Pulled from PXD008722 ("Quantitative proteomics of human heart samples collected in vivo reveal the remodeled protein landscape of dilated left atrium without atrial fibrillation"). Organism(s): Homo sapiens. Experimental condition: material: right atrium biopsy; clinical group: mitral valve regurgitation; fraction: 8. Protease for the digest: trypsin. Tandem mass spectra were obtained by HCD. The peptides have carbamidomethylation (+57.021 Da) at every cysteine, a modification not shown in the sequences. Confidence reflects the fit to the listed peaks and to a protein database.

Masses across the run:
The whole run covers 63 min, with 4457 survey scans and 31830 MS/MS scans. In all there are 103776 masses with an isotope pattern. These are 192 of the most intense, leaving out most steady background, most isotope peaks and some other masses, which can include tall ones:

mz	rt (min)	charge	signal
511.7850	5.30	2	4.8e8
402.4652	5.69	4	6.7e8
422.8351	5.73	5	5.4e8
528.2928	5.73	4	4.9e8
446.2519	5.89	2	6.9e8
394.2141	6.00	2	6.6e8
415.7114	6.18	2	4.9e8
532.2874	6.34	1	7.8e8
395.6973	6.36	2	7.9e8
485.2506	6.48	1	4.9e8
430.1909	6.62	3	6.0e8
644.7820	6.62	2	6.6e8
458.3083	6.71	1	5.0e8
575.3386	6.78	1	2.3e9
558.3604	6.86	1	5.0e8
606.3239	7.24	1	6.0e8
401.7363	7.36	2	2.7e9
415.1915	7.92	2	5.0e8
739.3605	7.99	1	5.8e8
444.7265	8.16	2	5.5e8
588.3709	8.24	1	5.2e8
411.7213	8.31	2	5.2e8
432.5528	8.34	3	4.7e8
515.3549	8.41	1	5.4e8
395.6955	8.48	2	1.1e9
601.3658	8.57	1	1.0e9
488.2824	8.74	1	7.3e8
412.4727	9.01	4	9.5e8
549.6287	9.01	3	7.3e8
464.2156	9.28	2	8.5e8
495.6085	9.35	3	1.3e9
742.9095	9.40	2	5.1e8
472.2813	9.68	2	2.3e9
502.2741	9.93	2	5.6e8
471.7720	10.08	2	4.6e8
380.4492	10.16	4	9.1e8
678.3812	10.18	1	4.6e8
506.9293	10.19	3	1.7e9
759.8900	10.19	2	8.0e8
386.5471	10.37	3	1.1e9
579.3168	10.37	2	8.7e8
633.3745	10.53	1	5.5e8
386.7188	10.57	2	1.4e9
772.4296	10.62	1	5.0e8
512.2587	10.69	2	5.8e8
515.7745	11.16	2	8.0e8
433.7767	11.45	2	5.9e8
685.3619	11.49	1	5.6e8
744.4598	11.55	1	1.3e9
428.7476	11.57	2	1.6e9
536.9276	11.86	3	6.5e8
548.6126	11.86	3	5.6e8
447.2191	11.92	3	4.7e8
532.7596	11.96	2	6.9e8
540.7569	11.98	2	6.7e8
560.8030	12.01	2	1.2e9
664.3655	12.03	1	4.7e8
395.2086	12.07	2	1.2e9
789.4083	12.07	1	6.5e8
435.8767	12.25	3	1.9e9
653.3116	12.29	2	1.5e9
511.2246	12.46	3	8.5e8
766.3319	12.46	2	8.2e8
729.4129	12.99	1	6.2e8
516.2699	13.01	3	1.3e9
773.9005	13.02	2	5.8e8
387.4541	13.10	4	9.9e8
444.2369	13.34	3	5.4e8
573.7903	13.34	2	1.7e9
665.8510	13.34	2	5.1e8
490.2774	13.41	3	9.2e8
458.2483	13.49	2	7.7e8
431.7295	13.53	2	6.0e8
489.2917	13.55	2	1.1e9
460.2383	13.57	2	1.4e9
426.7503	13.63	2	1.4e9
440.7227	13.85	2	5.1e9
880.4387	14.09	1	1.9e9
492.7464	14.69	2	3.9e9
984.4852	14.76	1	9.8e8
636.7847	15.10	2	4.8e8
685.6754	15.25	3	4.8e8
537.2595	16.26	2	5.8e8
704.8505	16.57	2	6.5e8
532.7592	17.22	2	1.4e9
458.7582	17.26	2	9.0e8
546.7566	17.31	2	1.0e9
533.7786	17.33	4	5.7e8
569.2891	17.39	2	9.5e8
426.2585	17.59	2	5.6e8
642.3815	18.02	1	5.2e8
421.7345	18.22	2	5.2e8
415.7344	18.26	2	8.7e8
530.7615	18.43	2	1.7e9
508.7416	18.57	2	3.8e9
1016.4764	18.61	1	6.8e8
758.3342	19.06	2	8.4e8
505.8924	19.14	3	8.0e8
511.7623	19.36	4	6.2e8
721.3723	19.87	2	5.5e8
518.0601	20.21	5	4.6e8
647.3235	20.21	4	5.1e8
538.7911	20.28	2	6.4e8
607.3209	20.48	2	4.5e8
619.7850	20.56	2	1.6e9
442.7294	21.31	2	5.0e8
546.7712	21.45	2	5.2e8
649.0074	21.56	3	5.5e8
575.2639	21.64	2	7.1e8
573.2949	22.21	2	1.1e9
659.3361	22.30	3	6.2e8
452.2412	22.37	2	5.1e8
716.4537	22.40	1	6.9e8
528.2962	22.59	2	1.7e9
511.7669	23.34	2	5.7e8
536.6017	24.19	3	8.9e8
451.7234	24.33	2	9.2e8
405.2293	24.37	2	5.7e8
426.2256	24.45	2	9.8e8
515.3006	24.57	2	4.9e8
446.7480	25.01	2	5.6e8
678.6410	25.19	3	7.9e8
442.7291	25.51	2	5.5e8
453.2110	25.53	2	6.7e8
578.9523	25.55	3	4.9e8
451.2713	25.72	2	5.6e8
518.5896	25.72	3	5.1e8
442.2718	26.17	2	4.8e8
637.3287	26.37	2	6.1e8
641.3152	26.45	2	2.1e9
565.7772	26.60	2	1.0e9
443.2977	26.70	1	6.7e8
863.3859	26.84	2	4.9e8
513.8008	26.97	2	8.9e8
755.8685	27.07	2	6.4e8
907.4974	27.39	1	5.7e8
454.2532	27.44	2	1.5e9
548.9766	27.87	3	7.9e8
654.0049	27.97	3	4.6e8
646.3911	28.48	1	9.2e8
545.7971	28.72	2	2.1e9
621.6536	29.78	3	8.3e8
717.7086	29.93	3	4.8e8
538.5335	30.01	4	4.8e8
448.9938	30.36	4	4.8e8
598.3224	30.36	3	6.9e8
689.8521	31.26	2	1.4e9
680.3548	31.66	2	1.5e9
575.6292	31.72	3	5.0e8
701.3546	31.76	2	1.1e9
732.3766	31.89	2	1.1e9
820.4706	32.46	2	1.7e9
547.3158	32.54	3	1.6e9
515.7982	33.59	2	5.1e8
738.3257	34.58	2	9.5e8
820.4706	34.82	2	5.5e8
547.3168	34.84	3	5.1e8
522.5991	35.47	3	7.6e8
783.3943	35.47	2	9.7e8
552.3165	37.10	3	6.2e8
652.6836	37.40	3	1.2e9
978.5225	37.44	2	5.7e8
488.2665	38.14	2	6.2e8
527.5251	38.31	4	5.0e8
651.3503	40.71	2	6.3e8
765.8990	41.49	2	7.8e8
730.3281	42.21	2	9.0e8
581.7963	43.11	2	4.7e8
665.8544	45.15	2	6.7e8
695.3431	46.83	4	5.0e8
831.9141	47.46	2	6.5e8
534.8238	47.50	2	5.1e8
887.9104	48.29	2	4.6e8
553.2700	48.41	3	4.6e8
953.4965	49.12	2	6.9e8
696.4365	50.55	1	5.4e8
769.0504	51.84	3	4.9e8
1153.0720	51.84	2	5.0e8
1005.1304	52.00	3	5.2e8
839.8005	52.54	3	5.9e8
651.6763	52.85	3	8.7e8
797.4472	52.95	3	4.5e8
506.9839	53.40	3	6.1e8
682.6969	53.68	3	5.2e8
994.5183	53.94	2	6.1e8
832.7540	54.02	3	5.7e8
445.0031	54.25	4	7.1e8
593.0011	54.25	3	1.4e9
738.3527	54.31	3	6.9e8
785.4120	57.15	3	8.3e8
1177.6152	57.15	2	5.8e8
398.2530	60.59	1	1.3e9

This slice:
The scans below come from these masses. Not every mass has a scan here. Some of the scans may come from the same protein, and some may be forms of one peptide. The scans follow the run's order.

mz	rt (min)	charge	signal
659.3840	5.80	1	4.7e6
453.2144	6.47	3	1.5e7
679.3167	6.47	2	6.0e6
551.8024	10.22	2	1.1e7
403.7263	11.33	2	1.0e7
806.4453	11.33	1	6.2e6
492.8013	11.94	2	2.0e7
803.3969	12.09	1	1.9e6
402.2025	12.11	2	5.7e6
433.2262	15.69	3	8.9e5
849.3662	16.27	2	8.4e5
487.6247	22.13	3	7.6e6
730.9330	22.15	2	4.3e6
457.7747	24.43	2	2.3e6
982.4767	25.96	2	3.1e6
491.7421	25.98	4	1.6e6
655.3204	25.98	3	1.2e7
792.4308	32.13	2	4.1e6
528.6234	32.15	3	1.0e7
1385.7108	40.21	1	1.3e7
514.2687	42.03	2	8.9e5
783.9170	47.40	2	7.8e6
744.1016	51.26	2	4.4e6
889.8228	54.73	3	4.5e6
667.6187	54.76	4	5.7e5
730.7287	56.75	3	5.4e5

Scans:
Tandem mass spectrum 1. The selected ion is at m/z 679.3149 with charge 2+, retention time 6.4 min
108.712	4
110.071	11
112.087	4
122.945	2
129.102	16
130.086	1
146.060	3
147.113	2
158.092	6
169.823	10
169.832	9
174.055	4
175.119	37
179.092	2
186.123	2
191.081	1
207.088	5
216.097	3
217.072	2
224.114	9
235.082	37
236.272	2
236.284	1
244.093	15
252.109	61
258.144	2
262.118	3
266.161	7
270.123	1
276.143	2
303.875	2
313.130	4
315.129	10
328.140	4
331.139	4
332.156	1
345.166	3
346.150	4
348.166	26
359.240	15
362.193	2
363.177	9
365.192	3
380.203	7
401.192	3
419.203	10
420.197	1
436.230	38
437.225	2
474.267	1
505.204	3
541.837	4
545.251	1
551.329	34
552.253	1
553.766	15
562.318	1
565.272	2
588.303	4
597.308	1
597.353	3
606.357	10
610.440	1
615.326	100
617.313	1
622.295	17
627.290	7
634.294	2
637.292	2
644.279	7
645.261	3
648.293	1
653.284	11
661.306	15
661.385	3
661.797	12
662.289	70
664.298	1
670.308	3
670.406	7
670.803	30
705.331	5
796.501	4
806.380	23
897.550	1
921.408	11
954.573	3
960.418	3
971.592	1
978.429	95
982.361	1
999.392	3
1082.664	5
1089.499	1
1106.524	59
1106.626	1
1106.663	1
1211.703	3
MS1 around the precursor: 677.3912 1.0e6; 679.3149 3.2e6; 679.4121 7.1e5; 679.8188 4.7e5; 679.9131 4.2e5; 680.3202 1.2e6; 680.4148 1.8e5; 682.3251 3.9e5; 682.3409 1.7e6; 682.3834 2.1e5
Plausible peptides:
  NHKGDTACDLAR [secure, 99%]
Assigned peaks: 110.071 (imm H), 112.087 (imm R-NH3), 158.092 (y1-NH3), 175.119 (y1), 186.123 (int. KG), 224.114 (a2), 235.082 (b2-NH3), 252.109 (b2), 266.161 (int. HK), 359.240 (y3), 362.193 (b3-H2O), 363.177 (b3-NH3), 380.203 (b3), 420.197 (b4-NH3), 437.225 (b4), 474.267 (y4), 545.251 (y10-NH3^2), 552.253 (b5), 553.766 (y10^2), 622.295 (y11^2), 634.294 (y5), 670.308 (p-H2O^2), 670.803 (p-NH3^2), 705.331 (y6), 806.380 (y7), 921.408 (y8), 960.418 (y9-H2O), 978.429 (y9), 982.361 (b9-NH3), 999.392 (b9), 1089.499 (y10-NH3), 1106.524 (y10)

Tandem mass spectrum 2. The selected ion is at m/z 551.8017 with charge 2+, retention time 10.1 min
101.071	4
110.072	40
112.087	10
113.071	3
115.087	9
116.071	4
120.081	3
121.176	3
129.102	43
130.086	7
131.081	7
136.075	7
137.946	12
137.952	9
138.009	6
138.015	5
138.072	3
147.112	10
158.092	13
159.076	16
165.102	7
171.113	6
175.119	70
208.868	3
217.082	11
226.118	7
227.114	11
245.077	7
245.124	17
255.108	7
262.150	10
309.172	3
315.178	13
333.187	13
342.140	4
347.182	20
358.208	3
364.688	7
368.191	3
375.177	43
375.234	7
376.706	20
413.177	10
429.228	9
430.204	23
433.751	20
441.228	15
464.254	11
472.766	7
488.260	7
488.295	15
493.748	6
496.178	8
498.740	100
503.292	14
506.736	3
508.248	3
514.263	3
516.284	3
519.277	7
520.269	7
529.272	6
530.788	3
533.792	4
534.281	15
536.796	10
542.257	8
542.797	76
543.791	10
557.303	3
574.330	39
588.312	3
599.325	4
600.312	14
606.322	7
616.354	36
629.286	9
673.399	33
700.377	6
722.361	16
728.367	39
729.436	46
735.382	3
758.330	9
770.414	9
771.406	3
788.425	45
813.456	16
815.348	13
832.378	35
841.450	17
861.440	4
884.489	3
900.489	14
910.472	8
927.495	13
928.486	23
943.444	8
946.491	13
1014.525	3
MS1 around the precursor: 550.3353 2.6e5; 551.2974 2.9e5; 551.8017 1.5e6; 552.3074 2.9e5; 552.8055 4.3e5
Plausible peptides:
  ASRDVAQLSR [secure, 99%]
Assigned peaks: 101.071 (imm Q), 112.087 (imm R-NH3), 131.081 (a2), 158.092 (y1-NH3), 159.076 (b2), 171.113 (int. VA), 175.119 (y1), 245.124 (y2-NH3), 262.150 (y2), 315.178 (b3), 358.208 (y3-NH3), 364.688 (b7^2), 375.234 (y3), 413.177 (b4-NH3), 430.204 (b4), 464.254 (y8-NH3^2), 472.766 (y8^2), 503.292 (y4), 516.284 (y9^2), 529.272 (b5), 542.797 (p-H2O^2), 557.303 (y5-NH3), 574.330 (y5), 600.312 (b6), 673.399 (y6), 700.377 (a7), 728.367 (b7), 770.414 (y7-H2O), 788.425 (y7), 813.456 (a8), 841.450 (b8), 900.489 (a9), 910.472 (b9-H2O), 927.495 (y8-NH3), 928.486 (b9), 1014.525 (y9-NH3)

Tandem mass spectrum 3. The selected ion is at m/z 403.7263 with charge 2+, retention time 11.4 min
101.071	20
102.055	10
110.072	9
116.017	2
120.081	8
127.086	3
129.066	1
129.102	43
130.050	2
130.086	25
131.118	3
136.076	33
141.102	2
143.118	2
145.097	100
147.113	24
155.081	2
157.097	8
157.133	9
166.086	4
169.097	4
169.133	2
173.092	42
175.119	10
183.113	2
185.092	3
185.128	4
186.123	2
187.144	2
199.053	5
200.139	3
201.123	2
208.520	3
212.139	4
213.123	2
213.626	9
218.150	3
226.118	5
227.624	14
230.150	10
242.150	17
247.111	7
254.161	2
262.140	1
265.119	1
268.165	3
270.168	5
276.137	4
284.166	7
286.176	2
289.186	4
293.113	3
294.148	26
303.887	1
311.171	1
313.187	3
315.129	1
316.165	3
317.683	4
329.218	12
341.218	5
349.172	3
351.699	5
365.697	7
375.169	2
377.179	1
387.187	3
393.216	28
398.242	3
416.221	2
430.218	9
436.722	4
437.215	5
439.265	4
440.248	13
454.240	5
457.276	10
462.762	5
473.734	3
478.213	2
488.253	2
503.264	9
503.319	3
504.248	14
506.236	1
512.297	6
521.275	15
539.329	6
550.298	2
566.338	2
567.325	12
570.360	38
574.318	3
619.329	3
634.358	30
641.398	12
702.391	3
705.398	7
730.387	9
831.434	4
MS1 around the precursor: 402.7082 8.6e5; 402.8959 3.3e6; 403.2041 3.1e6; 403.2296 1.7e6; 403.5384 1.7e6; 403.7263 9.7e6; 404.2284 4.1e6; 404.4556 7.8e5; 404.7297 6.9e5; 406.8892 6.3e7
Plausible peptides:
  TALQVM(+15.99)K [secure, 99%]
Assigned peaks: 101.071 (imm Q), 129.102 (y1-H2O), 130.086 (y1-NH3), 145.097 (a2), 147.113 (y1), 155.081 (b2-H2O), 173.092 (b2), 230.150 (y2-CH4SO), 268.165 (b3-H2O), 276.137 (y2-H2O), 286.176 (b3), 294.148 (y2), 313.187 (int. ALQ), 317.683 (y5^2), 329.218 (y3-CH4SO), 341.218 (int. LQV), 375.169 (int. QVM(+15.99)), 393.216 (y3), 457.276 (y4-CH4SO), 488.253 (int. LQVM(+15.99)), 503.264 (y4-H2O), 504.248 (y4-NH3), 521.275 (y4), 570.360 (y5-CH4SO), 634.358 (y5), 641.398 (y6-CH4SO), 705.398 (y6)

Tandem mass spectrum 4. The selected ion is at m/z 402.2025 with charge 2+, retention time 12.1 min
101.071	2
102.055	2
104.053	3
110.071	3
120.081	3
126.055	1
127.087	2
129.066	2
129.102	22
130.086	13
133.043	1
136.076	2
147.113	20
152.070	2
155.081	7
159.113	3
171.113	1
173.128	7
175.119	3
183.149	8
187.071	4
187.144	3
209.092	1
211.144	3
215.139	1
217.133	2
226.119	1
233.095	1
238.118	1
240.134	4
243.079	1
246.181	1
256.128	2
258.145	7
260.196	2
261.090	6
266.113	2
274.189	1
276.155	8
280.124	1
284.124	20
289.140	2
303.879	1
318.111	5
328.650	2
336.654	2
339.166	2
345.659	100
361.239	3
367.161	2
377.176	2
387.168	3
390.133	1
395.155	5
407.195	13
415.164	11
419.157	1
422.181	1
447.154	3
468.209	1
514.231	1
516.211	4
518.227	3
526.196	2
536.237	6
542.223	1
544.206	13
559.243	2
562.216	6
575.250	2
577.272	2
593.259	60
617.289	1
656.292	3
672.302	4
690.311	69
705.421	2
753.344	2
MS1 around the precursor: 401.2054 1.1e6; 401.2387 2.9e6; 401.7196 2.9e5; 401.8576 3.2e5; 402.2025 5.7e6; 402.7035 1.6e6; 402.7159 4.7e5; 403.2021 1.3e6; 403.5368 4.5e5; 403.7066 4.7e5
Plausible peptides:
  LPGEMEK [secure, 99%]
Assigned peaks: 102.055 (imm E), 104.053 (imm M), 127.087 (int. PG-CO), 129.102 (y1-H2O), 130.086 (y1-NH3), 147.113 (y1), 155.081 (int. PG), 183.149 (a2), 187.071 (int. GE), 211.144 (b2), 233.095 (int. EM-CO), 243.079 (int. EM-H2O), 258.145 (y2-H2O), 261.090 (int. EM), 266.113 (int. PGE-H2O), 276.155 (y2), 284.124 (int. PGE), 318.111 (int. GEM), 336.654 (y6-H2O^2), 345.659 (y6^2), 390.133 (int. EME), 407.195 (y3), 415.164 (int. PGEM), 447.154 (int. GEME), 518.227 (y4-H2O), 536.237 (y4), 544.206 (int. PGEME), 575.250 (y5-H2O), 593.259 (y5), 672.302 (y6-H2O), 690.311 (y6)

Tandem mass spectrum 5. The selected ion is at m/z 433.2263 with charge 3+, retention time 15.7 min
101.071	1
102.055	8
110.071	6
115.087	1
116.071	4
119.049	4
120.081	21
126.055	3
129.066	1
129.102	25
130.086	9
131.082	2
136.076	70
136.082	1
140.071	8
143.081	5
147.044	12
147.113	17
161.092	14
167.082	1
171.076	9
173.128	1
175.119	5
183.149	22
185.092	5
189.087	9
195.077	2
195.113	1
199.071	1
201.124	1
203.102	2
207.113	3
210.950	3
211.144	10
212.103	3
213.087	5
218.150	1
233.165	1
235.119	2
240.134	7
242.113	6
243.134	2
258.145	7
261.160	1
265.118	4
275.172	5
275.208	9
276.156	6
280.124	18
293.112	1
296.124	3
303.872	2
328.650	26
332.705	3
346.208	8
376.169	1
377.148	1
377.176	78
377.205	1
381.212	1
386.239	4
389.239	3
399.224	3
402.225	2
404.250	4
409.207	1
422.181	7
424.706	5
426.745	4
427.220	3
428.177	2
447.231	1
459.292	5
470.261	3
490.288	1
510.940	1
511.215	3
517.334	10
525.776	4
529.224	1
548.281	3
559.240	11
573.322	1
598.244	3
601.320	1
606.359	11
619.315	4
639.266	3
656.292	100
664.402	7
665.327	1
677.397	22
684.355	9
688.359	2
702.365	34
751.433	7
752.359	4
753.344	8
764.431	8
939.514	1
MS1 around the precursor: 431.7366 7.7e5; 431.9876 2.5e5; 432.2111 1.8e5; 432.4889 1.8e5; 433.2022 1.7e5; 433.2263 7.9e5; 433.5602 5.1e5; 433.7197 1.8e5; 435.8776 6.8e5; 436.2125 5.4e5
Plausible peptides:
  QTESTSFLEKK [probable, 90%]
Assigned peaks: 101.071 (a1), 102.055 (imm E), 120.081 (imm F), 129.102 (y1-H2O), 130.086 (y1-NH3), 147.113 (y1), 212.103 (b2-H2O), 213.087 (b2-NH3), 275.208 (y2), 332.705 (y5^2), 386.239 (y3-H2O), 404.250 (y3), 426.745 (y7^2), 427.220 (p-H2O^3), 428.177 (b4-H2O), 470.261 (y8^2), 517.334 (y4), 525.776 (y9-H2O^2), 529.224 (b5-H2O), 664.402 (y5), 751.433 (y6), 939.514 (y8)

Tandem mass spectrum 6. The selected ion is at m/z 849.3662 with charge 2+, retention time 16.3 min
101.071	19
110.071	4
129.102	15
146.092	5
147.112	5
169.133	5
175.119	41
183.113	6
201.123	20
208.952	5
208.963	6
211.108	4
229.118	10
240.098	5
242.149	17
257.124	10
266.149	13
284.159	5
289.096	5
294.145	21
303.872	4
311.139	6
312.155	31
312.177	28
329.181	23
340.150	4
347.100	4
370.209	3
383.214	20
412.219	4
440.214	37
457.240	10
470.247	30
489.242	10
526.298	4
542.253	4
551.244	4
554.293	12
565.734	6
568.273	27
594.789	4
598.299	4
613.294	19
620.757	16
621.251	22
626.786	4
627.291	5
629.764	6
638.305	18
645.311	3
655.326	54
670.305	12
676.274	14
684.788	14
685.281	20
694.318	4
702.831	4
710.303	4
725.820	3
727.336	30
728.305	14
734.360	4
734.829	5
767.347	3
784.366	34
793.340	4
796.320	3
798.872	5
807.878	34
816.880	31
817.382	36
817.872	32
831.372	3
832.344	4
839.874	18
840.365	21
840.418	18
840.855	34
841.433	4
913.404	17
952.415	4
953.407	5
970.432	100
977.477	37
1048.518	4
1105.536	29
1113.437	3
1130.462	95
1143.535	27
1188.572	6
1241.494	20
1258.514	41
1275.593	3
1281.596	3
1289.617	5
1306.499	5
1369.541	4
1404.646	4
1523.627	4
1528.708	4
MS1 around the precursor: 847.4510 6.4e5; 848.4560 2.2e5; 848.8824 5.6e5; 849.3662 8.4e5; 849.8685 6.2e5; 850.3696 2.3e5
Plausible peptides:
  (-17.03)-QSLQQCGEEGQSAHR [secure, 99%]
Assigned peaks: 101.071 (imm Q), 110.071 (imm H), 175.119 (y1), 183.113 (int. SL-H2O), 201.123 (int. SL), 242.149 (int. LQ), 257.124 (int. QQ), 284.159 (a3), 289.096 (int. QC), 294.145 (b3-H2O), 312.155 (b3), 312.177 (y2), 329.181 (int. SLQ), 347.100 (int. CGE), 370.209 (int. LQQ), 383.214 (y3), 412.219 (a4), 440.214 (b4), 457.240 (int. SLQQ), 470.247 (y4), 551.244 (b5-NH3), 565.734 (y10^2), 568.273 (b5), 598.299 (y5), 620.757 (y11-H2O^2), 621.251 (y11-NH3^2), 629.764 (y11^2), 638.305 (y6-NH3), 655.326 (y6), 684.788 (y12-H2O^2), 685.281 (y12-NH3^2), 728.305 (b6), 767.347 (y7-NH3), 784.366 (y7), 840.365 (p-H2O^2), 840.855 (p-NH3^2), 913.404 (y8), 952.415 (y9-H2O), 953.407 (y9-NH3), 970.432 (y9), 1113.437 (y10-NH3), 1130.462 (y10), 1241.494 (y11-NH3), 1258.514 (y11), 1369.541 (b13-NH3), 1523.627 (b14)

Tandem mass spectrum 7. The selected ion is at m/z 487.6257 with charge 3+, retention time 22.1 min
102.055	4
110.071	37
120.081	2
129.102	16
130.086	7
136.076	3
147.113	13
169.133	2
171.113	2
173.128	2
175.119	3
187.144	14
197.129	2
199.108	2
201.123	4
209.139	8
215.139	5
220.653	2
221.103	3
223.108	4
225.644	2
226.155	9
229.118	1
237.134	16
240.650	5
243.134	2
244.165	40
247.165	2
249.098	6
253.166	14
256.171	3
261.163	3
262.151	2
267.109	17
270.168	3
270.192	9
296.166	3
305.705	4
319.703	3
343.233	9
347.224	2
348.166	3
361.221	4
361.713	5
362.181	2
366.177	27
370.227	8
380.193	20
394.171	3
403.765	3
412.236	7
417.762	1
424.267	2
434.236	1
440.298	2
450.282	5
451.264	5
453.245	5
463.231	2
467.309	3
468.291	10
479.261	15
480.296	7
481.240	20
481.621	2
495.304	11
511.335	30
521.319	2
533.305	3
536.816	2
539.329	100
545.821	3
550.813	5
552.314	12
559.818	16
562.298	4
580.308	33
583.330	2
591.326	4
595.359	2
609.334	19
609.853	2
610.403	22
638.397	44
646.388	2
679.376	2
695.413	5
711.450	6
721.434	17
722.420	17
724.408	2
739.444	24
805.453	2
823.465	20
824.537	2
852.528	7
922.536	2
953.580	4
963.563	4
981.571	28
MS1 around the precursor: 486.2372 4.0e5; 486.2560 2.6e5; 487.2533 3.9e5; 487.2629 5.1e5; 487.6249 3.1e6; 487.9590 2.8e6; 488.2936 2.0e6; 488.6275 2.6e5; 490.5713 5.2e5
Plausible peptides:
  IRPTAVTLEHVPK [secure, 99%]
Assigned peaks: 102.055 (imm E), 110.071 (imm H), 129.102 (y1-H2O), 130.086 (y1-NH3), 147.113 (y1), 169.133 (int. VP-CO), 171.113 (int. AV), 173.128 (int. VT-CO), 175.119 (b3-H2O^2), 187.144 (int. TL-CO), 197.129 (int. VP), 199.108 (int. PT), 201.123 (int. VT), 209.139 (int. HV-CO), 215.139 (int. TL), 225.644 (b4-H2O^2), 226.155 (y2-H2O), 237.134 (int. HV), 240.650 (y4^2), 243.134 (int. LE), 244.165 (y2), 249.098 (int. EH-H2O), 253.166 (b2-NH3), 261.163 (b5-H2O^2), 267.109 (int. EH), 270.168 (b5^2), 270.192 (b2), 296.166 (y5-H2O^2), 319.703 (b6^2), 343.233 (y3), 348.166 (int. EHV-H2O), 361.221 (b7-H2O^2), 361.713 (y6^2), 362.181 (int. LEH-H2O), 366.177 (int. EHV), 370.227 (b7^2), 380.193 (int. LEH), 412.236 (y7^2), 417.762 (b8-H2O^2), 440.298 (a4), 450.282 (b4-H2O), 451.264 (b4-NH3), 463.231 (int. EHVP), 468.291 (b4), 479.261 (int. LEHV), 480.296 (y4), 481.240 (int. TLEH), 481.621 (p-H2O^3), 511.335 (a5), 521.319 (b5-H2O), 539.329 (b5), 550.813 (b10-H2O^2), 559.818 (b10^2), 591.326 (y5-H2O), 609.334 (y5), 610.403 (a6), 638.397 (b6), 711.450 (a7), 721.434 (b7-H2O), 722.420 (y6), 739.444 (b7), 805.453 (y7-H2O), 823.465 (y7), 824.537 (a8), 852.528 (b8), 922.536 (y8), 953.580 (a9), 963.563 (b9-H2O), 981.571 (b9)

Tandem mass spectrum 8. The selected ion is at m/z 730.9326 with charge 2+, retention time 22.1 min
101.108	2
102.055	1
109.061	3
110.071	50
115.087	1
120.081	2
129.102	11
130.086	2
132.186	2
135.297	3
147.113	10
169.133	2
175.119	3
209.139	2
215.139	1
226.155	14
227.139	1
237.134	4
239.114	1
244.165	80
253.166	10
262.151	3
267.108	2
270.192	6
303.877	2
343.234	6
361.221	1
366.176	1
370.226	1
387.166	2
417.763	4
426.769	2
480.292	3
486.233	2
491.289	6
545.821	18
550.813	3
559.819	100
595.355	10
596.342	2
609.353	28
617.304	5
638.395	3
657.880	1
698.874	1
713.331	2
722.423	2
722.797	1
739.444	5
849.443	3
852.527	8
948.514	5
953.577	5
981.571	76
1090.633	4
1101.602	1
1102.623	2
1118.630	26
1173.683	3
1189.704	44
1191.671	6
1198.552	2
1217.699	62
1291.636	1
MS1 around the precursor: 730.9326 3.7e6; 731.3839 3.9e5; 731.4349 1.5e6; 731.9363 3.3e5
Same neutral mass as scan 7, in a different charge state and at about the same time. The peaks in common include scan 7's b8, b9, b10^2, y1, y2, y3, y4 and y6.
Plausible peptides:
  IRPTAVTLEHVPK [probable, 95%]
Assigned peaks: 101.108 (imm K), 102.055 (imm E), 110.071 (imm H), 129.102 (y1-H2O), 130.086 (y1-NH3), 147.113 (y1), 209.139 (int. HV-CO), 215.139 (int. TL), 226.155 (y2-H2O), 227.139 (y2-NH3), 237.134 (int. HV), 239.114 (int. EH-CO), 244.165 (y2), 253.166 (b2-NH3), 267.108 (int. EH), 270.192 (b2), 343.234 (y3), 361.221 (b7-H2O^2), 366.176 (int. EHV), 370.226 (b7^2), 417.763 (b8-H2O^2), 426.769 (b8^2), 480.292 (y4), 491.289 (b9^2), 550.813 (b10-H2O^2), 559.819 (b10^2), 596.342 (y11^2), 609.353 (b11^2), 638.395 (b6), 657.880 (b12^2), 722.423 (y6), 739.444 (b7), 852.527 (b8), 953.577 (a9), 981.571 (b9), 1090.633 (a10), 1101.602 (b10-NH3), 1118.630 (b10), 1189.704 (a11), 1191.671 (y11), 1217.699 (b11)

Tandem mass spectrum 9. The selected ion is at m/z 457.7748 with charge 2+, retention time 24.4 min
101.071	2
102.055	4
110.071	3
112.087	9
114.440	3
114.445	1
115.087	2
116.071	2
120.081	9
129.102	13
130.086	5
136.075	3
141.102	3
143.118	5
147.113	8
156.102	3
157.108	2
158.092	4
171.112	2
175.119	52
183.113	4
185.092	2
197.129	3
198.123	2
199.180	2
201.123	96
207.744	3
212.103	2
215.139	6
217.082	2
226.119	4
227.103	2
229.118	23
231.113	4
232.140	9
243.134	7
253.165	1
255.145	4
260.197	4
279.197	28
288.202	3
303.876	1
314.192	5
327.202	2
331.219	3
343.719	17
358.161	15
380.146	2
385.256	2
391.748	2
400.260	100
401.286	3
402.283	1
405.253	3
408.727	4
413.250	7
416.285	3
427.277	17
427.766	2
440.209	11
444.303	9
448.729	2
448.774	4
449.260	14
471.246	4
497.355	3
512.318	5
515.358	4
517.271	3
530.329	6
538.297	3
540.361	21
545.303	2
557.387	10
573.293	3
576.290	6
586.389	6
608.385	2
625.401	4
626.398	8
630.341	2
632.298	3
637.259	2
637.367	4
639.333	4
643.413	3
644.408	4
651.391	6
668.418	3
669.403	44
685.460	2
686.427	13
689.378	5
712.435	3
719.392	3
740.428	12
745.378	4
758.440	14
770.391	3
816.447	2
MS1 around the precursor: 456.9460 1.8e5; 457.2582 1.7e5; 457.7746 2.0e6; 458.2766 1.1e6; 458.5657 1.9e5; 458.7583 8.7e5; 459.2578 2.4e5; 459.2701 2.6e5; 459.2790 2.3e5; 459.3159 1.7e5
Plausible peptides:
  DIEILRR [secure, 99%]
Assigned peaks: 102.055 (imm E), 112.087 (imm R-NH3), 157.108 (y1-H2O), 158.092 (y1-NH3), 175.119 (y1), 201.123 (a2), 215.139 (int. IE-CO), 229.118 (b2), 243.134 (int. IE), 279.197 (y4^2), 314.192 (y2-NH3), 331.219 (y2), 343.719 (y5^2), 358.161 (b3), 391.748 (y6-NH3^2), 400.260 (y6^2), 427.277 (y3-NH3), 444.303 (y3), 448.774 (p-H2O^2), 449.260 (p-NH3^2), 471.246 (b4), 512.318 (int. EILR), 540.361 (y4-NH3), 557.387 (y4), 668.418 (y5-H2O), 669.403 (y5-NH3), 686.427 (y5), 712.435 (a6), 740.428 (b6)

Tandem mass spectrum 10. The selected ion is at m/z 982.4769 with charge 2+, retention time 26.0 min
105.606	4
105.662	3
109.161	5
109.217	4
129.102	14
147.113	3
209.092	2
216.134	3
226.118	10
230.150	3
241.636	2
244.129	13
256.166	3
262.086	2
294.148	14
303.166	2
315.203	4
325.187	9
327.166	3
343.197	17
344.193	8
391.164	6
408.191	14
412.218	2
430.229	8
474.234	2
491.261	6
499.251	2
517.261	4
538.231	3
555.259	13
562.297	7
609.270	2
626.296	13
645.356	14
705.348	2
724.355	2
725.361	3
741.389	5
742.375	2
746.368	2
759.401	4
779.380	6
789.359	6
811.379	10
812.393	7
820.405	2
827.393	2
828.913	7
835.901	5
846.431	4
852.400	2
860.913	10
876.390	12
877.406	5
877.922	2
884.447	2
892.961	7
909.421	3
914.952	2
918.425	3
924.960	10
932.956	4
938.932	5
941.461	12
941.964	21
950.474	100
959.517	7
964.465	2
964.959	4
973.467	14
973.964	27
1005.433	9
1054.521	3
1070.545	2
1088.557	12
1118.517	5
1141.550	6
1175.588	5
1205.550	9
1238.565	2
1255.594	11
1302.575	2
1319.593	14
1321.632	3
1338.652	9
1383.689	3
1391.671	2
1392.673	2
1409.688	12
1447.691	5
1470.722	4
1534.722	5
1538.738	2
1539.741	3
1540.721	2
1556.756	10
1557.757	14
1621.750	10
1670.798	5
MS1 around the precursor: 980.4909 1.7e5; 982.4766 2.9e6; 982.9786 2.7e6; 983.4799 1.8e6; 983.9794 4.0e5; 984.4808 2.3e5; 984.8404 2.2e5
Plausible peptides:
  DKVSSKNSLESYAFNM(+15.99)K [secure, 99%]
Assigned peaks: 129.102 (y1-H2O), 147.113 (y1), 216.134 (a2), 226.118 (b2-H2O), 230.150 (y2-CH4SO), 244.129 (b2), 262.086 (int. NM(+15.99)), 294.148 (y2), 303.166 (int. SSK), 315.203 (a3), 325.187 (b3-H2O), 343.197 (b3), 344.193 (y3-CH4SO), 391.164 (y3-NH3), 408.191 (y3), 412.218 (b4-H2O), 430.229 (b4), 491.261 (y4-CH4SO), 499.251 (b5-H2O), 517.261 (b5), 538.231 (y4-NH3), 555.259 (y4), 562.297 (y5-CH4SO), 609.270 (y5-NH3), 626.296 (y5), 645.356 (b6), 705.348 (b13^2), 725.361 (y6-CH4SO), 741.389 (b7-H2O), 742.375 (b7-NH3), 759.401 (b7), 779.380 (y14-CH4SO^2), 789.359 (y6), 811.379 (y14^2), 812.393 (y7-CH4SO), 827.393 (b15-NH3^2), 828.913 (y15-CH4SO^2), 835.901 (b15^2), 846.431 (b8), 852.400 (y15-NH3^2), 860.913 (y15^2), 876.390 (y7), 892.961 (y16-CH4SO^2), 909.421 (b16^2), 924.960 (y16^2), 950.474 (p-CH4SO^2), 959.517 (b9), 973.467 (p-H2O^2), 973.964 (p-NH3^2), 1005.433 (y8), 1054.521 (y9-CH4SO), 1070.545 (b10-H2O), 1088.557 (b10), 1118.517 (y9), 1141.550 (y10-CH4SO), 1175.588 (b11), 1205.550 (y10), 1255.594 (y11-CH4SO), 1302.575 (y11-NH3), 1319.593 (y11), 1321.632 (b12-NH3), 1338.652 (b12), 1383.689 (y12-CH4SO), 1391.671 (b13-H2O), 1392.673 (b13-NH3), 1409.688 (b13), 1447.691 (y12), 1470.722 (y13-CH4SO), 1534.722 (y13), 1538.738 (b14-H2O), 1539.741 (b14-NH3), 1556.756 (b14), 1557.757 (y14-CH4SO), 1621.750 (y14), 1670.798 (b15)

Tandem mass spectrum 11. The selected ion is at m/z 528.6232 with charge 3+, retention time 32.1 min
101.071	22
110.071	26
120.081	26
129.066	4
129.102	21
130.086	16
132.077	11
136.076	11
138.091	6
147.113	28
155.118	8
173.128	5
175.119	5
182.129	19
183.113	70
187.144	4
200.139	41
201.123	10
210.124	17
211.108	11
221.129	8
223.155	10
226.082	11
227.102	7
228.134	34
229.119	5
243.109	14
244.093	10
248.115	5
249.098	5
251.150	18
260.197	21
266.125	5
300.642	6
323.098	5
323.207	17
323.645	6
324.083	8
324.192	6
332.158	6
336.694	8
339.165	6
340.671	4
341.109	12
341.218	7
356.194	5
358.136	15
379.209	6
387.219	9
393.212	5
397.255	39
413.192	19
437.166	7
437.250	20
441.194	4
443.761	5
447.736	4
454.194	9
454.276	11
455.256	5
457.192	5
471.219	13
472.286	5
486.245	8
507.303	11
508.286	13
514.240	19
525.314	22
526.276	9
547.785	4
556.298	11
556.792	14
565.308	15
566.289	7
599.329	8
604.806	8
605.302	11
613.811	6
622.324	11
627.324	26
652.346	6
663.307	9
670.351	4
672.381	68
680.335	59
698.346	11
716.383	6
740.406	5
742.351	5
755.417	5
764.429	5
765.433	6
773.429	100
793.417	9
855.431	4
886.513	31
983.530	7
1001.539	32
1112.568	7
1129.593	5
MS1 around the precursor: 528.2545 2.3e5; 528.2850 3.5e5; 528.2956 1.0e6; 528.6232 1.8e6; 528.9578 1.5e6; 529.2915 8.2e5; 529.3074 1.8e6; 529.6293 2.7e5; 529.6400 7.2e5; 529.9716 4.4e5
Plausible peptides:
  QVLNQDLTFQHIK [secure, 99%]
Assigned peaks: 101.071 (a1), 110.071 (imm H), 120.081 (imm F), 129.102 (y1-H2O), 130.086 (y1-NH3), 147.113 (y1), 200.139 (a2), 201.123 (int. DL-CO), 210.124 (b2-H2O), 211.108 (b2-NH3), 223.155 (int. HI-CO), 228.134 (b2), 229.119 (int. DL), 243.109 (int. NQ), 244.093 (int. QD), 251.150 (int. HI), 260.197 (y2), 266.125 (int. QH), 323.207 (b3-H2O), 324.192 (b3-NH3), 336.694 (y5^2), 341.218 (b3), 356.194 (int. LNQ), 358.136 (int. NQD), 379.209 (int. QHI), 387.219 (y6^2), 397.255 (y3), 413.192 (int. FQH), 437.250 (b4-H2O), 443.761 (y7^2), 455.256 (b4), 471.219 (int. LNQD), 507.303 (y4-H2O), 508.286 (y4-NH3), 514.240 (int. TFQH), 525.314 (y4), 526.276 (int. FQHI), 556.298 (y9-H2O^2), 556.792 (y9-NH3^2), 565.308 (y9^2), 566.289 (b5-NH3), 613.811 (y10-NH3^2), 622.324 (y10^2), 670.351 (y11-NH3^2), 672.381 (y5), 680.335 (b6-H2O), 698.346 (b6), 755.417 (y6-H2O), 773.429 (y6), 793.417 (b7-H2O), 886.513 (y7), 983.530 (y8-H2O), 1001.539 (y8), 1112.568 (y9-NH3), 1129.593 (y9)

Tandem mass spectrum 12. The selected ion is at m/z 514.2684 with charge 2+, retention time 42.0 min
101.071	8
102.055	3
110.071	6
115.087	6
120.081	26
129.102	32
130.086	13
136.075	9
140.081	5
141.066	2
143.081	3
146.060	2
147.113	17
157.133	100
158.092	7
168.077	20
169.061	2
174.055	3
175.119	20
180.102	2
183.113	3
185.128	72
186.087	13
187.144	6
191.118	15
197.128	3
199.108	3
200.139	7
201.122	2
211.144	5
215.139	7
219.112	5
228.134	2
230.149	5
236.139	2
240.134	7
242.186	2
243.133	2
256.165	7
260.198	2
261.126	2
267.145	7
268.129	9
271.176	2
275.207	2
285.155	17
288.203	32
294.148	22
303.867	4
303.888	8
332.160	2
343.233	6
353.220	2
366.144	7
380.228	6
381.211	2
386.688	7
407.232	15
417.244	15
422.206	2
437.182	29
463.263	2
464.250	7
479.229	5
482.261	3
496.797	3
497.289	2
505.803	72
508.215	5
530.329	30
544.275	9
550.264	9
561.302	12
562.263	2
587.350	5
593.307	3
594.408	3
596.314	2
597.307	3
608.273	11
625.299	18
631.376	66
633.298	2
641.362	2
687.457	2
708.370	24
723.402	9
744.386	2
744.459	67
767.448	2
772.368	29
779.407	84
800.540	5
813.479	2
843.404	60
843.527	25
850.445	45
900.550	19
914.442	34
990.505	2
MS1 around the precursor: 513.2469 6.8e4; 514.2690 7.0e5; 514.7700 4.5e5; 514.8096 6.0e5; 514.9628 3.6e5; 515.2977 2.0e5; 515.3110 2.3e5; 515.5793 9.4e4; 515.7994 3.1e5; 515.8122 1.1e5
Plausible peptides:
  LAAFW(+31.99)LM(+15.99)K [probable, 90%]
Assigned peaks: 120.081 (imm F), 129.102 (y1-H2O), 130.086 (y1-NH3), 147.113 (y1), 157.133 (a2), 185.128 (b2), 230.149 (y2-CH4SO), 256.165 (b3), 294.148 (y2), 343.233 (y3-CH4SO), 386.688 (y5^2), 407.232 (y3), 422.206 (y6^2), 437.182 (int. AFW(+31.99)), 479.229 (int. FW(+31.99)L), 508.215 (int. AAFW(+31.99)), 550.264 (int. AFW(+31.99)L), 561.302 (y4-CH4SO), 608.273 (y4-NH3), 625.299 (y4), 708.370 (y5-CH4SO), 772.368 (y5), 779.407 (y6-CH4SO), 843.404 (y6), 850.445 (y7-CH4SO), 914.442 (y7)

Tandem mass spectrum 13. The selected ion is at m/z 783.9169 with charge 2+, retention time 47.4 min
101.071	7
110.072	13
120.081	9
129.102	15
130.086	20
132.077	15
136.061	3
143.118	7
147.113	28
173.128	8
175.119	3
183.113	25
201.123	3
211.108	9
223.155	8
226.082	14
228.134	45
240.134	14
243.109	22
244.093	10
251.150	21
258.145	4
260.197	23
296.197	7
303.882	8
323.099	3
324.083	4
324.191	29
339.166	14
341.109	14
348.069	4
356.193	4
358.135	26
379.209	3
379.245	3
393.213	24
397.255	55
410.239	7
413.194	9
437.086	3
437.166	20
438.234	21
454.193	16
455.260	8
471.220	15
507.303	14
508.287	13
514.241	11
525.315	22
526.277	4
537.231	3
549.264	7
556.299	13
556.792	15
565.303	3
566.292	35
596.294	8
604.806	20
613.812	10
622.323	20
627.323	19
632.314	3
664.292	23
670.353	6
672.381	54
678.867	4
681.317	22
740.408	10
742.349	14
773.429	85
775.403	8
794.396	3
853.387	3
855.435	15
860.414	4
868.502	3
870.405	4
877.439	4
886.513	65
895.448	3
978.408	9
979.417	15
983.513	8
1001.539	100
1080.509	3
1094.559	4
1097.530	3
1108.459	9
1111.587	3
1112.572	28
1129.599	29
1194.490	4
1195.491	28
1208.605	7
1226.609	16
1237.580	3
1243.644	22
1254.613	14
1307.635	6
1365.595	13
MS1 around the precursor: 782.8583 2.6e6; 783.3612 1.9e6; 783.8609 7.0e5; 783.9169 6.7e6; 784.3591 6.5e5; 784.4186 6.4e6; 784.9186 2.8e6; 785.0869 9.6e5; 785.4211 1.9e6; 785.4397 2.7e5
Compared with scan 11, this peptide measures about 17.03 Da lighter. The peaks in common include that scan's y4, y5, y6, y7, y8, y9, y9^2 and y10^2. Shifted by that mass: scan 11's b2 to 211.108, b3 to 324.191, b4 to 438.234, b6 to 681.317.
Plausible peptides:
  (-17.03)-QVLNQDLTFQHIK [secure, 99%]
Assigned peaks: 101.071 (imm Q), 110.072 (imm H), 120.081 (imm F), 129.102 (y1-H2O), 130.086 (y1-NH3), 147.113 (y1), 183.113 (a2), 211.108 (b2), 223.155 (int. HI-CO), 228.134 (int. LN), 243.109 (int. NQ), 244.093 (int. QD), 251.150 (int. HI), 260.197 (y2), 296.197 (a3), 324.191 (b3), 356.193 (int. LNQ), 358.135 (int. NQD), 379.209 (int. QHI), 379.245 (y3-H2O), 397.255 (y3), 410.239 (a4), 413.194 (int. FQH), 438.234 (b4), 455.260 (int. VLNQ), 471.220 (int. LNQD), 507.303 (y4-H2O), 508.287 (y4-NH3), 514.241 (int. TFQH), 525.315 (y4), 526.277 (int. FQHI), 549.264 (b5-NH3), 556.299 (y9-H2O^2), 556.792 (y9-NH3^2), 565.303 (y9^2), 566.292 (b5), 613.812 (y10-NH3^2), 622.323 (y10^2), 664.292 (b6-NH3), 670.353 (y11-NH3^2), 672.381 (y5), 678.867 (y11^2), 681.317 (b6), 773.429 (y6), 775.403 (p-NH3^2), 794.396 (b7), 868.502 (y7-H2O), 877.439 (b8-H2O), 886.513 (y7), 895.448 (b8), 1001.539 (y8), 1111.587 (y9-H2O), 1112.572 (y9-NH3), 1129.599 (y9), 1226.609 (y10-NH3), 1243.644 (y10), 1307.635 (b11)

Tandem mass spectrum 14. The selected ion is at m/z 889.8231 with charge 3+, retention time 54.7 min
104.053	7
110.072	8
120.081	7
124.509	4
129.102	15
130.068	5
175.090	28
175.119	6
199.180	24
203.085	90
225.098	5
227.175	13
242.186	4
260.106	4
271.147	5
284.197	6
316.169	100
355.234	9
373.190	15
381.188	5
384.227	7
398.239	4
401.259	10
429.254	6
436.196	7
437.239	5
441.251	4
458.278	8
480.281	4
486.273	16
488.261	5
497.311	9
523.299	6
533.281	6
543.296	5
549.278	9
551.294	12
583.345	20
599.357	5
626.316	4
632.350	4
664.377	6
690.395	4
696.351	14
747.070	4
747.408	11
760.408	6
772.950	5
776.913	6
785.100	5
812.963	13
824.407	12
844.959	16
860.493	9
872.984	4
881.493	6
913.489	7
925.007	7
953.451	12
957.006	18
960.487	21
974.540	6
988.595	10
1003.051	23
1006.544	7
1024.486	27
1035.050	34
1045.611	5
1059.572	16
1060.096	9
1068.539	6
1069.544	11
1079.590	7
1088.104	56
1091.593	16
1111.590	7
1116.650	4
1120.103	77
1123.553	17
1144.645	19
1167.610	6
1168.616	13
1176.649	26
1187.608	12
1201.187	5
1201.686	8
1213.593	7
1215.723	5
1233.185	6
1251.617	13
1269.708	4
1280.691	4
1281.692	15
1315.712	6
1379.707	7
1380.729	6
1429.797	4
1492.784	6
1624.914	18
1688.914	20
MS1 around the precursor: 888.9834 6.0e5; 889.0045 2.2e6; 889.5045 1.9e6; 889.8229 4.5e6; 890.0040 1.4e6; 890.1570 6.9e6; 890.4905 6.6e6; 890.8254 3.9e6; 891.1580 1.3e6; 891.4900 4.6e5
Plausible peptides:
  MALIGLGVSHPVLKQVAEQFLNM(+15.99)R [secure, 99%]
Assigned peaks: 104.053 (imm M), 110.072 (imm H), 120.081 (imm F), 175.090 (a2), 175.119 (y1), 203.085 (b2), 225.098 (int. SH), 242.186 (int. LK), 316.169 (b3), 355.234 (int. ALIG), 381.188 (int. GVSH), 401.259 (a4), 429.254 (b4), 436.196 (y3), 458.278 (a5), 486.273 (b5), 549.278 (y4), 599.357 (b6), 626.316 (y10^2), 632.350 (y5-CH4SO), 696.351 (y5), 760.408 (y6-CH4SO), 772.950 (b15^2), 812.963 (y14-CH4SO^2), 824.407 (y6), 844.959 (y14^2), 881.493 (y15-CH4SO^2), 913.489 (y15^2), 925.007 (y16-CH4SO^2), 953.451 (y7), 957.006 (y16^2), 960.487 (y8-CH4SO), 974.540 (y17-CH4SO^2), 1003.051 (y18-CH4SO^2), 1006.544 (y17^2), 1024.486 (y8), 1035.050 (y18^2), 1060.096 (b20^2), 1088.104 (y20-CH4SO^2), 1091.593 (y19^2), 1111.590 (y20-NH3^2), 1120.103 (y20^2), 1123.553 (y9), 1144.645 (y21-CH4SO^2), 1176.649 (y21^2), 1187.608 (y10-CH4SO), 1201.187 (y22-CH4SO^2), 1201.686 (y22-CH4SO^2+i), 1233.185 (y22^2), 1251.617 (y10), 1315.712 (y11-CH4SO), 1379.707 (y11), 1492.784 (y12), 1624.914 (y14-CH4SO), 1688.914 (y14)
Probable co-eluting peptide: LLGNVLVCVLAHHFGK [z=2] - 227.175 (b2), 284.197 (b3), 398.239 (b4), 488.261 (y4), 497.311 (b5), 1068.539 (y9), 1167.610 (y10), 1280.691 (y11)

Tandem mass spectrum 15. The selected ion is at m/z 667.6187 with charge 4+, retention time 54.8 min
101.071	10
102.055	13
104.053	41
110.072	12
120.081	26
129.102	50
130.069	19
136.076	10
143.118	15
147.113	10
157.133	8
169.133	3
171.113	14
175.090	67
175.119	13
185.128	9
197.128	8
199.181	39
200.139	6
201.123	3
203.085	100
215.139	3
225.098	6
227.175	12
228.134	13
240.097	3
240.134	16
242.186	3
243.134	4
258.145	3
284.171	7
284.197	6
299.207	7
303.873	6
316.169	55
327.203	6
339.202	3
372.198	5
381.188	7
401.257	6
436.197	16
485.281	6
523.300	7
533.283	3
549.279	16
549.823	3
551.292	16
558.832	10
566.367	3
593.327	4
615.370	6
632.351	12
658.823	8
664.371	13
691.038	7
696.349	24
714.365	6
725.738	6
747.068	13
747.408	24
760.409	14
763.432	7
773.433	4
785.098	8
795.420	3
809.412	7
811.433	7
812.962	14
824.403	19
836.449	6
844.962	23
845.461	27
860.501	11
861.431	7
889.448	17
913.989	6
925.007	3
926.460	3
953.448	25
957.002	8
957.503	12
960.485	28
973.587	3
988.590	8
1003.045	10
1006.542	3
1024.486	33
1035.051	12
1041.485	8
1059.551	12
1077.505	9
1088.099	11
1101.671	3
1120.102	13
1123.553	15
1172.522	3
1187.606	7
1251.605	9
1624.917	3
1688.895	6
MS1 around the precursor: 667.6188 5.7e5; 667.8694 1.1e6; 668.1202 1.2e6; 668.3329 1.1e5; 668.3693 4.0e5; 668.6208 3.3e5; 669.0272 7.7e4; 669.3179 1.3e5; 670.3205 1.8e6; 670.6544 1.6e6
Same neutral mass as scan 14, at another charge and at about the same time. The peaks in common include that scan's y9, y10, y14, y14^2, y16^2, y17^2, y18^2 and y20^2.
Plausible peptides:
  MALIGLGVSHPVLKQVAEQFLNM(+15.99)R [secure, 99%]
Assigned peaks: 101.071 (imm Q), 102.055 (imm E), 104.053 (imm M), 110.072 (imm H), 120.081 (imm F), 143.118 (int. IG-CO), 157.133 (int. AL-CO), 169.133 (int. PV-CO), 171.113 (int. IG), 175.090 (a2), 175.119 (y1), 185.128 (int. AL), 197.128 (int. PV), 199.181 (int. LI-CO), 200.139 (int. QV-CO), 203.085 (b2), 225.098 (int. SH), 227.175 (int. LI), 228.134 (int. QV), 242.186 (int. LK), 284.197 (int. LIG), 316.169 (b3), 327.203 (int. GLGV), 372.198 (y3-CH4SO), 381.188 (int. GVSH), 436.197 (y3), 485.281 (y4-CH4SO), 549.279 (y4), 566.367 (int. PVLKQ), 632.351 (y5-CH4SO), 696.349 (y5), 747.068 (y20^3), 747.408 (y20^3+i), 760.409 (y6-CH4SO), 812.962 (y14-CH4SO^2), 824.403 (y6), 836.449 (y14-NH3^2), 844.962 (y14^2), 845.461 (y14^2+i), 889.448 (y7-CH4SO), 925.007 (y16-CH4SO^2), 953.448 (y7), 957.002 (y16^2), 957.503 (y16^2+i), 960.485 (y8-CH4SO), 1003.045 (y18-CH4SO^2), 1006.542 (y17^2), 1024.486 (y8), 1035.051 (y18^2), 1059.551 (y9-CH4SO), 1088.099 (y20-CH4SO^2), 1120.102 (y20^2), 1123.553 (y9), 1251.605 (y10), 1624.917 (y14-CH4SO), 1688.895 (y14)

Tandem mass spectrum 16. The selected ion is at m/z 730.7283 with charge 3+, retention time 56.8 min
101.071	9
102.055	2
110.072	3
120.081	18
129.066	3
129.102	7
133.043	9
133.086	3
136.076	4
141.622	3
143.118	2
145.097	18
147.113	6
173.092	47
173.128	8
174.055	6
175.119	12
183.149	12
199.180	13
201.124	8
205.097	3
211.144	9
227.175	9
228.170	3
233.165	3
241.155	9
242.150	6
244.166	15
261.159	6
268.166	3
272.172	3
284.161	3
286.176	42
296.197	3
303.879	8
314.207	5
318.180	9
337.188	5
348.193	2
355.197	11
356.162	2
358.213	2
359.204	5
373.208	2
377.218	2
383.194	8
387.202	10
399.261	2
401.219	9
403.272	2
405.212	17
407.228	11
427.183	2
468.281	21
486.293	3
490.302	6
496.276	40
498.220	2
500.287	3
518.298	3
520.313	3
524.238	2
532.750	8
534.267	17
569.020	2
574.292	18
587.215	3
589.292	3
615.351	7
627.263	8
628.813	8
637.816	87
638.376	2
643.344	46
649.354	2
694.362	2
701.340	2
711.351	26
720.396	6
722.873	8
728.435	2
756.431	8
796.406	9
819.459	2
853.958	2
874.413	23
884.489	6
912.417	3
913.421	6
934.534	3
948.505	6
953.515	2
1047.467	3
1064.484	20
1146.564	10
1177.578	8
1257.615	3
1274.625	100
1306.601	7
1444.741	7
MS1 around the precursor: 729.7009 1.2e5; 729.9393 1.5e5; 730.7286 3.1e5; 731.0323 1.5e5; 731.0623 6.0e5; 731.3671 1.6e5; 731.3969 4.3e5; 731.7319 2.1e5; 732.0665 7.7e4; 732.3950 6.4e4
Plausible peptides:
  TALLSLFGIPLW(+3.99)YHSQSPR [probable, 90%]
Assigned peaks: 101.071 (imm Q), 110.072 (imm H), 120.081 (imm F), 136.076 (imm Y), 145.097 (a2), 173.092 (b2), 173.128 (int. LS-CO), 175.119 (y1), 183.149 (int. IP-CO), 199.180 (int. LL-CO), 201.124 (int. LS), 205.097 (int. FG), 211.144 (int. IP), 227.175 (int. LL), 233.165 (int. LF-CO), 261.159 (int. LF), 268.166 (b3-H2O), 272.172 (y2), 286.176 (b3), 296.197 (int. LLS-H2O), 314.207 (int. LLS), 318.180 (int. LFG), 348.193 (int. SLF), 359.204 (y3), 399.261 (b4), 401.219 (int. PLW(+3.99)), 405.212 (int. SLFG), 468.281 (b5-H2O), 486.293 (b5), 524.238 (y8-NH3^2), 532.750 (y8^2), 574.292 (y5), 589.292 (y9^2), 628.813 (y10-H2O^2), 637.816 (y10^2), 694.362 (y11^2), 701.340 (int. PLW(+3.99)YH), 711.351 (y6), 722.873 (y12^2), 728.435 (b7-H2O), 796.406 (y13^2), 874.413 (y7), 1047.467 (y8-NH3), 1064.484 (y8), 1177.578 (y9), 1257.615 (y10-NH3), 1274.625 (y10), 1444.741 (y12)

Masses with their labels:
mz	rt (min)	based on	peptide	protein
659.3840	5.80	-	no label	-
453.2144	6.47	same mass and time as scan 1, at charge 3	NHKGDTACDLAR	CDKN2C
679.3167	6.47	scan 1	NHKGDTACDLAR	CDKN2C
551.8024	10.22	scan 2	ASRDVAQLSR	RMDN1
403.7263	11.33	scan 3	TALQVM(+15.99)K	CDKN2C
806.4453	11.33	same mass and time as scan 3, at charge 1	TALQVM(+15.99)K	CDKN2C
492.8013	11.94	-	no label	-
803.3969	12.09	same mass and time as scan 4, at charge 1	LPGEMEK	LYPLAL1
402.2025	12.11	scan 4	LPGEMEK	LYPLAL1
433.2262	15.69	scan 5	QTESTSFLEKK	PSMA6
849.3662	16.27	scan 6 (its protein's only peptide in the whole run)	(-17.03)-QSLQQCGEEGQSAHR	RIPOR1 (rests on one peptide)
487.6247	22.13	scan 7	IRPTAVTLEHVPK	SUN2
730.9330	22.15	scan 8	IRPTAVTLEHVPK	SUN2
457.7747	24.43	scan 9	DIEILRR	ROCK1
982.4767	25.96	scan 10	DKVSSKNSLESYAFNM(+15.99)K	HSPA8
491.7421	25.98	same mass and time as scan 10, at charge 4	DKVSSKNSLESYAFNM(+15.99)K	HSPA8
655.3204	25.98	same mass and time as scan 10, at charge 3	DKVSSKNSLESYAFNM(+15.99)K	HSPA8
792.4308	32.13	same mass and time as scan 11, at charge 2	QVLNQDLTFQHIK	LYPLAL1
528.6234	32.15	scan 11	QVLNQDLTFQHIK	LYPLAL1
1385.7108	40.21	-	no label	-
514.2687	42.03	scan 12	LAAFW(+31.99)LM(+15.99)K	RMDN1
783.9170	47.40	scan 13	(-17.03)-QVLNQDLTFQHIK	LYPLAL1
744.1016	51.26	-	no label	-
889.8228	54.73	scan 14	MALIGLGVSHPVLKQVAEQFLNM(+15.99)R	UQCRC2
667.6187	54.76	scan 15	MALIGLGVSHPVLKQVAEQFLNM(+15.99)R	UQCRC2
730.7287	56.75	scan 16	TALLSLFGIPLW(+3.99)YHSQSPR	SUN2

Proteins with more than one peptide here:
- Scans 1 and 3: 2 peptides of Cyclin-dependent kinase 4 inhibitor C (CDKN2C, P42773). These scans cover residues 40-46 and 134-145 of its 168 residues.
- Scans 2 and 12: 2 peptides of Regulator of microtubule dynamics protein 1 (RMDN1, Q96DB5). These scans cover residues 124-133 and 278-285 of its 314 residues.
- Scans 4, 11 and 13: 2 peptides of Lysophospholipase-like protein 1 (LYPLAL1, Q5VWZ2). These scans cover residues 43-55 and 229-235 of its 237 residues.
- Scans 7, 8 and 16: 2 peptides of SUN domain-containing protein 2 (SUN2, Q9UH99). These scans cover residues 571-589 and 619-631 of its 717 residues.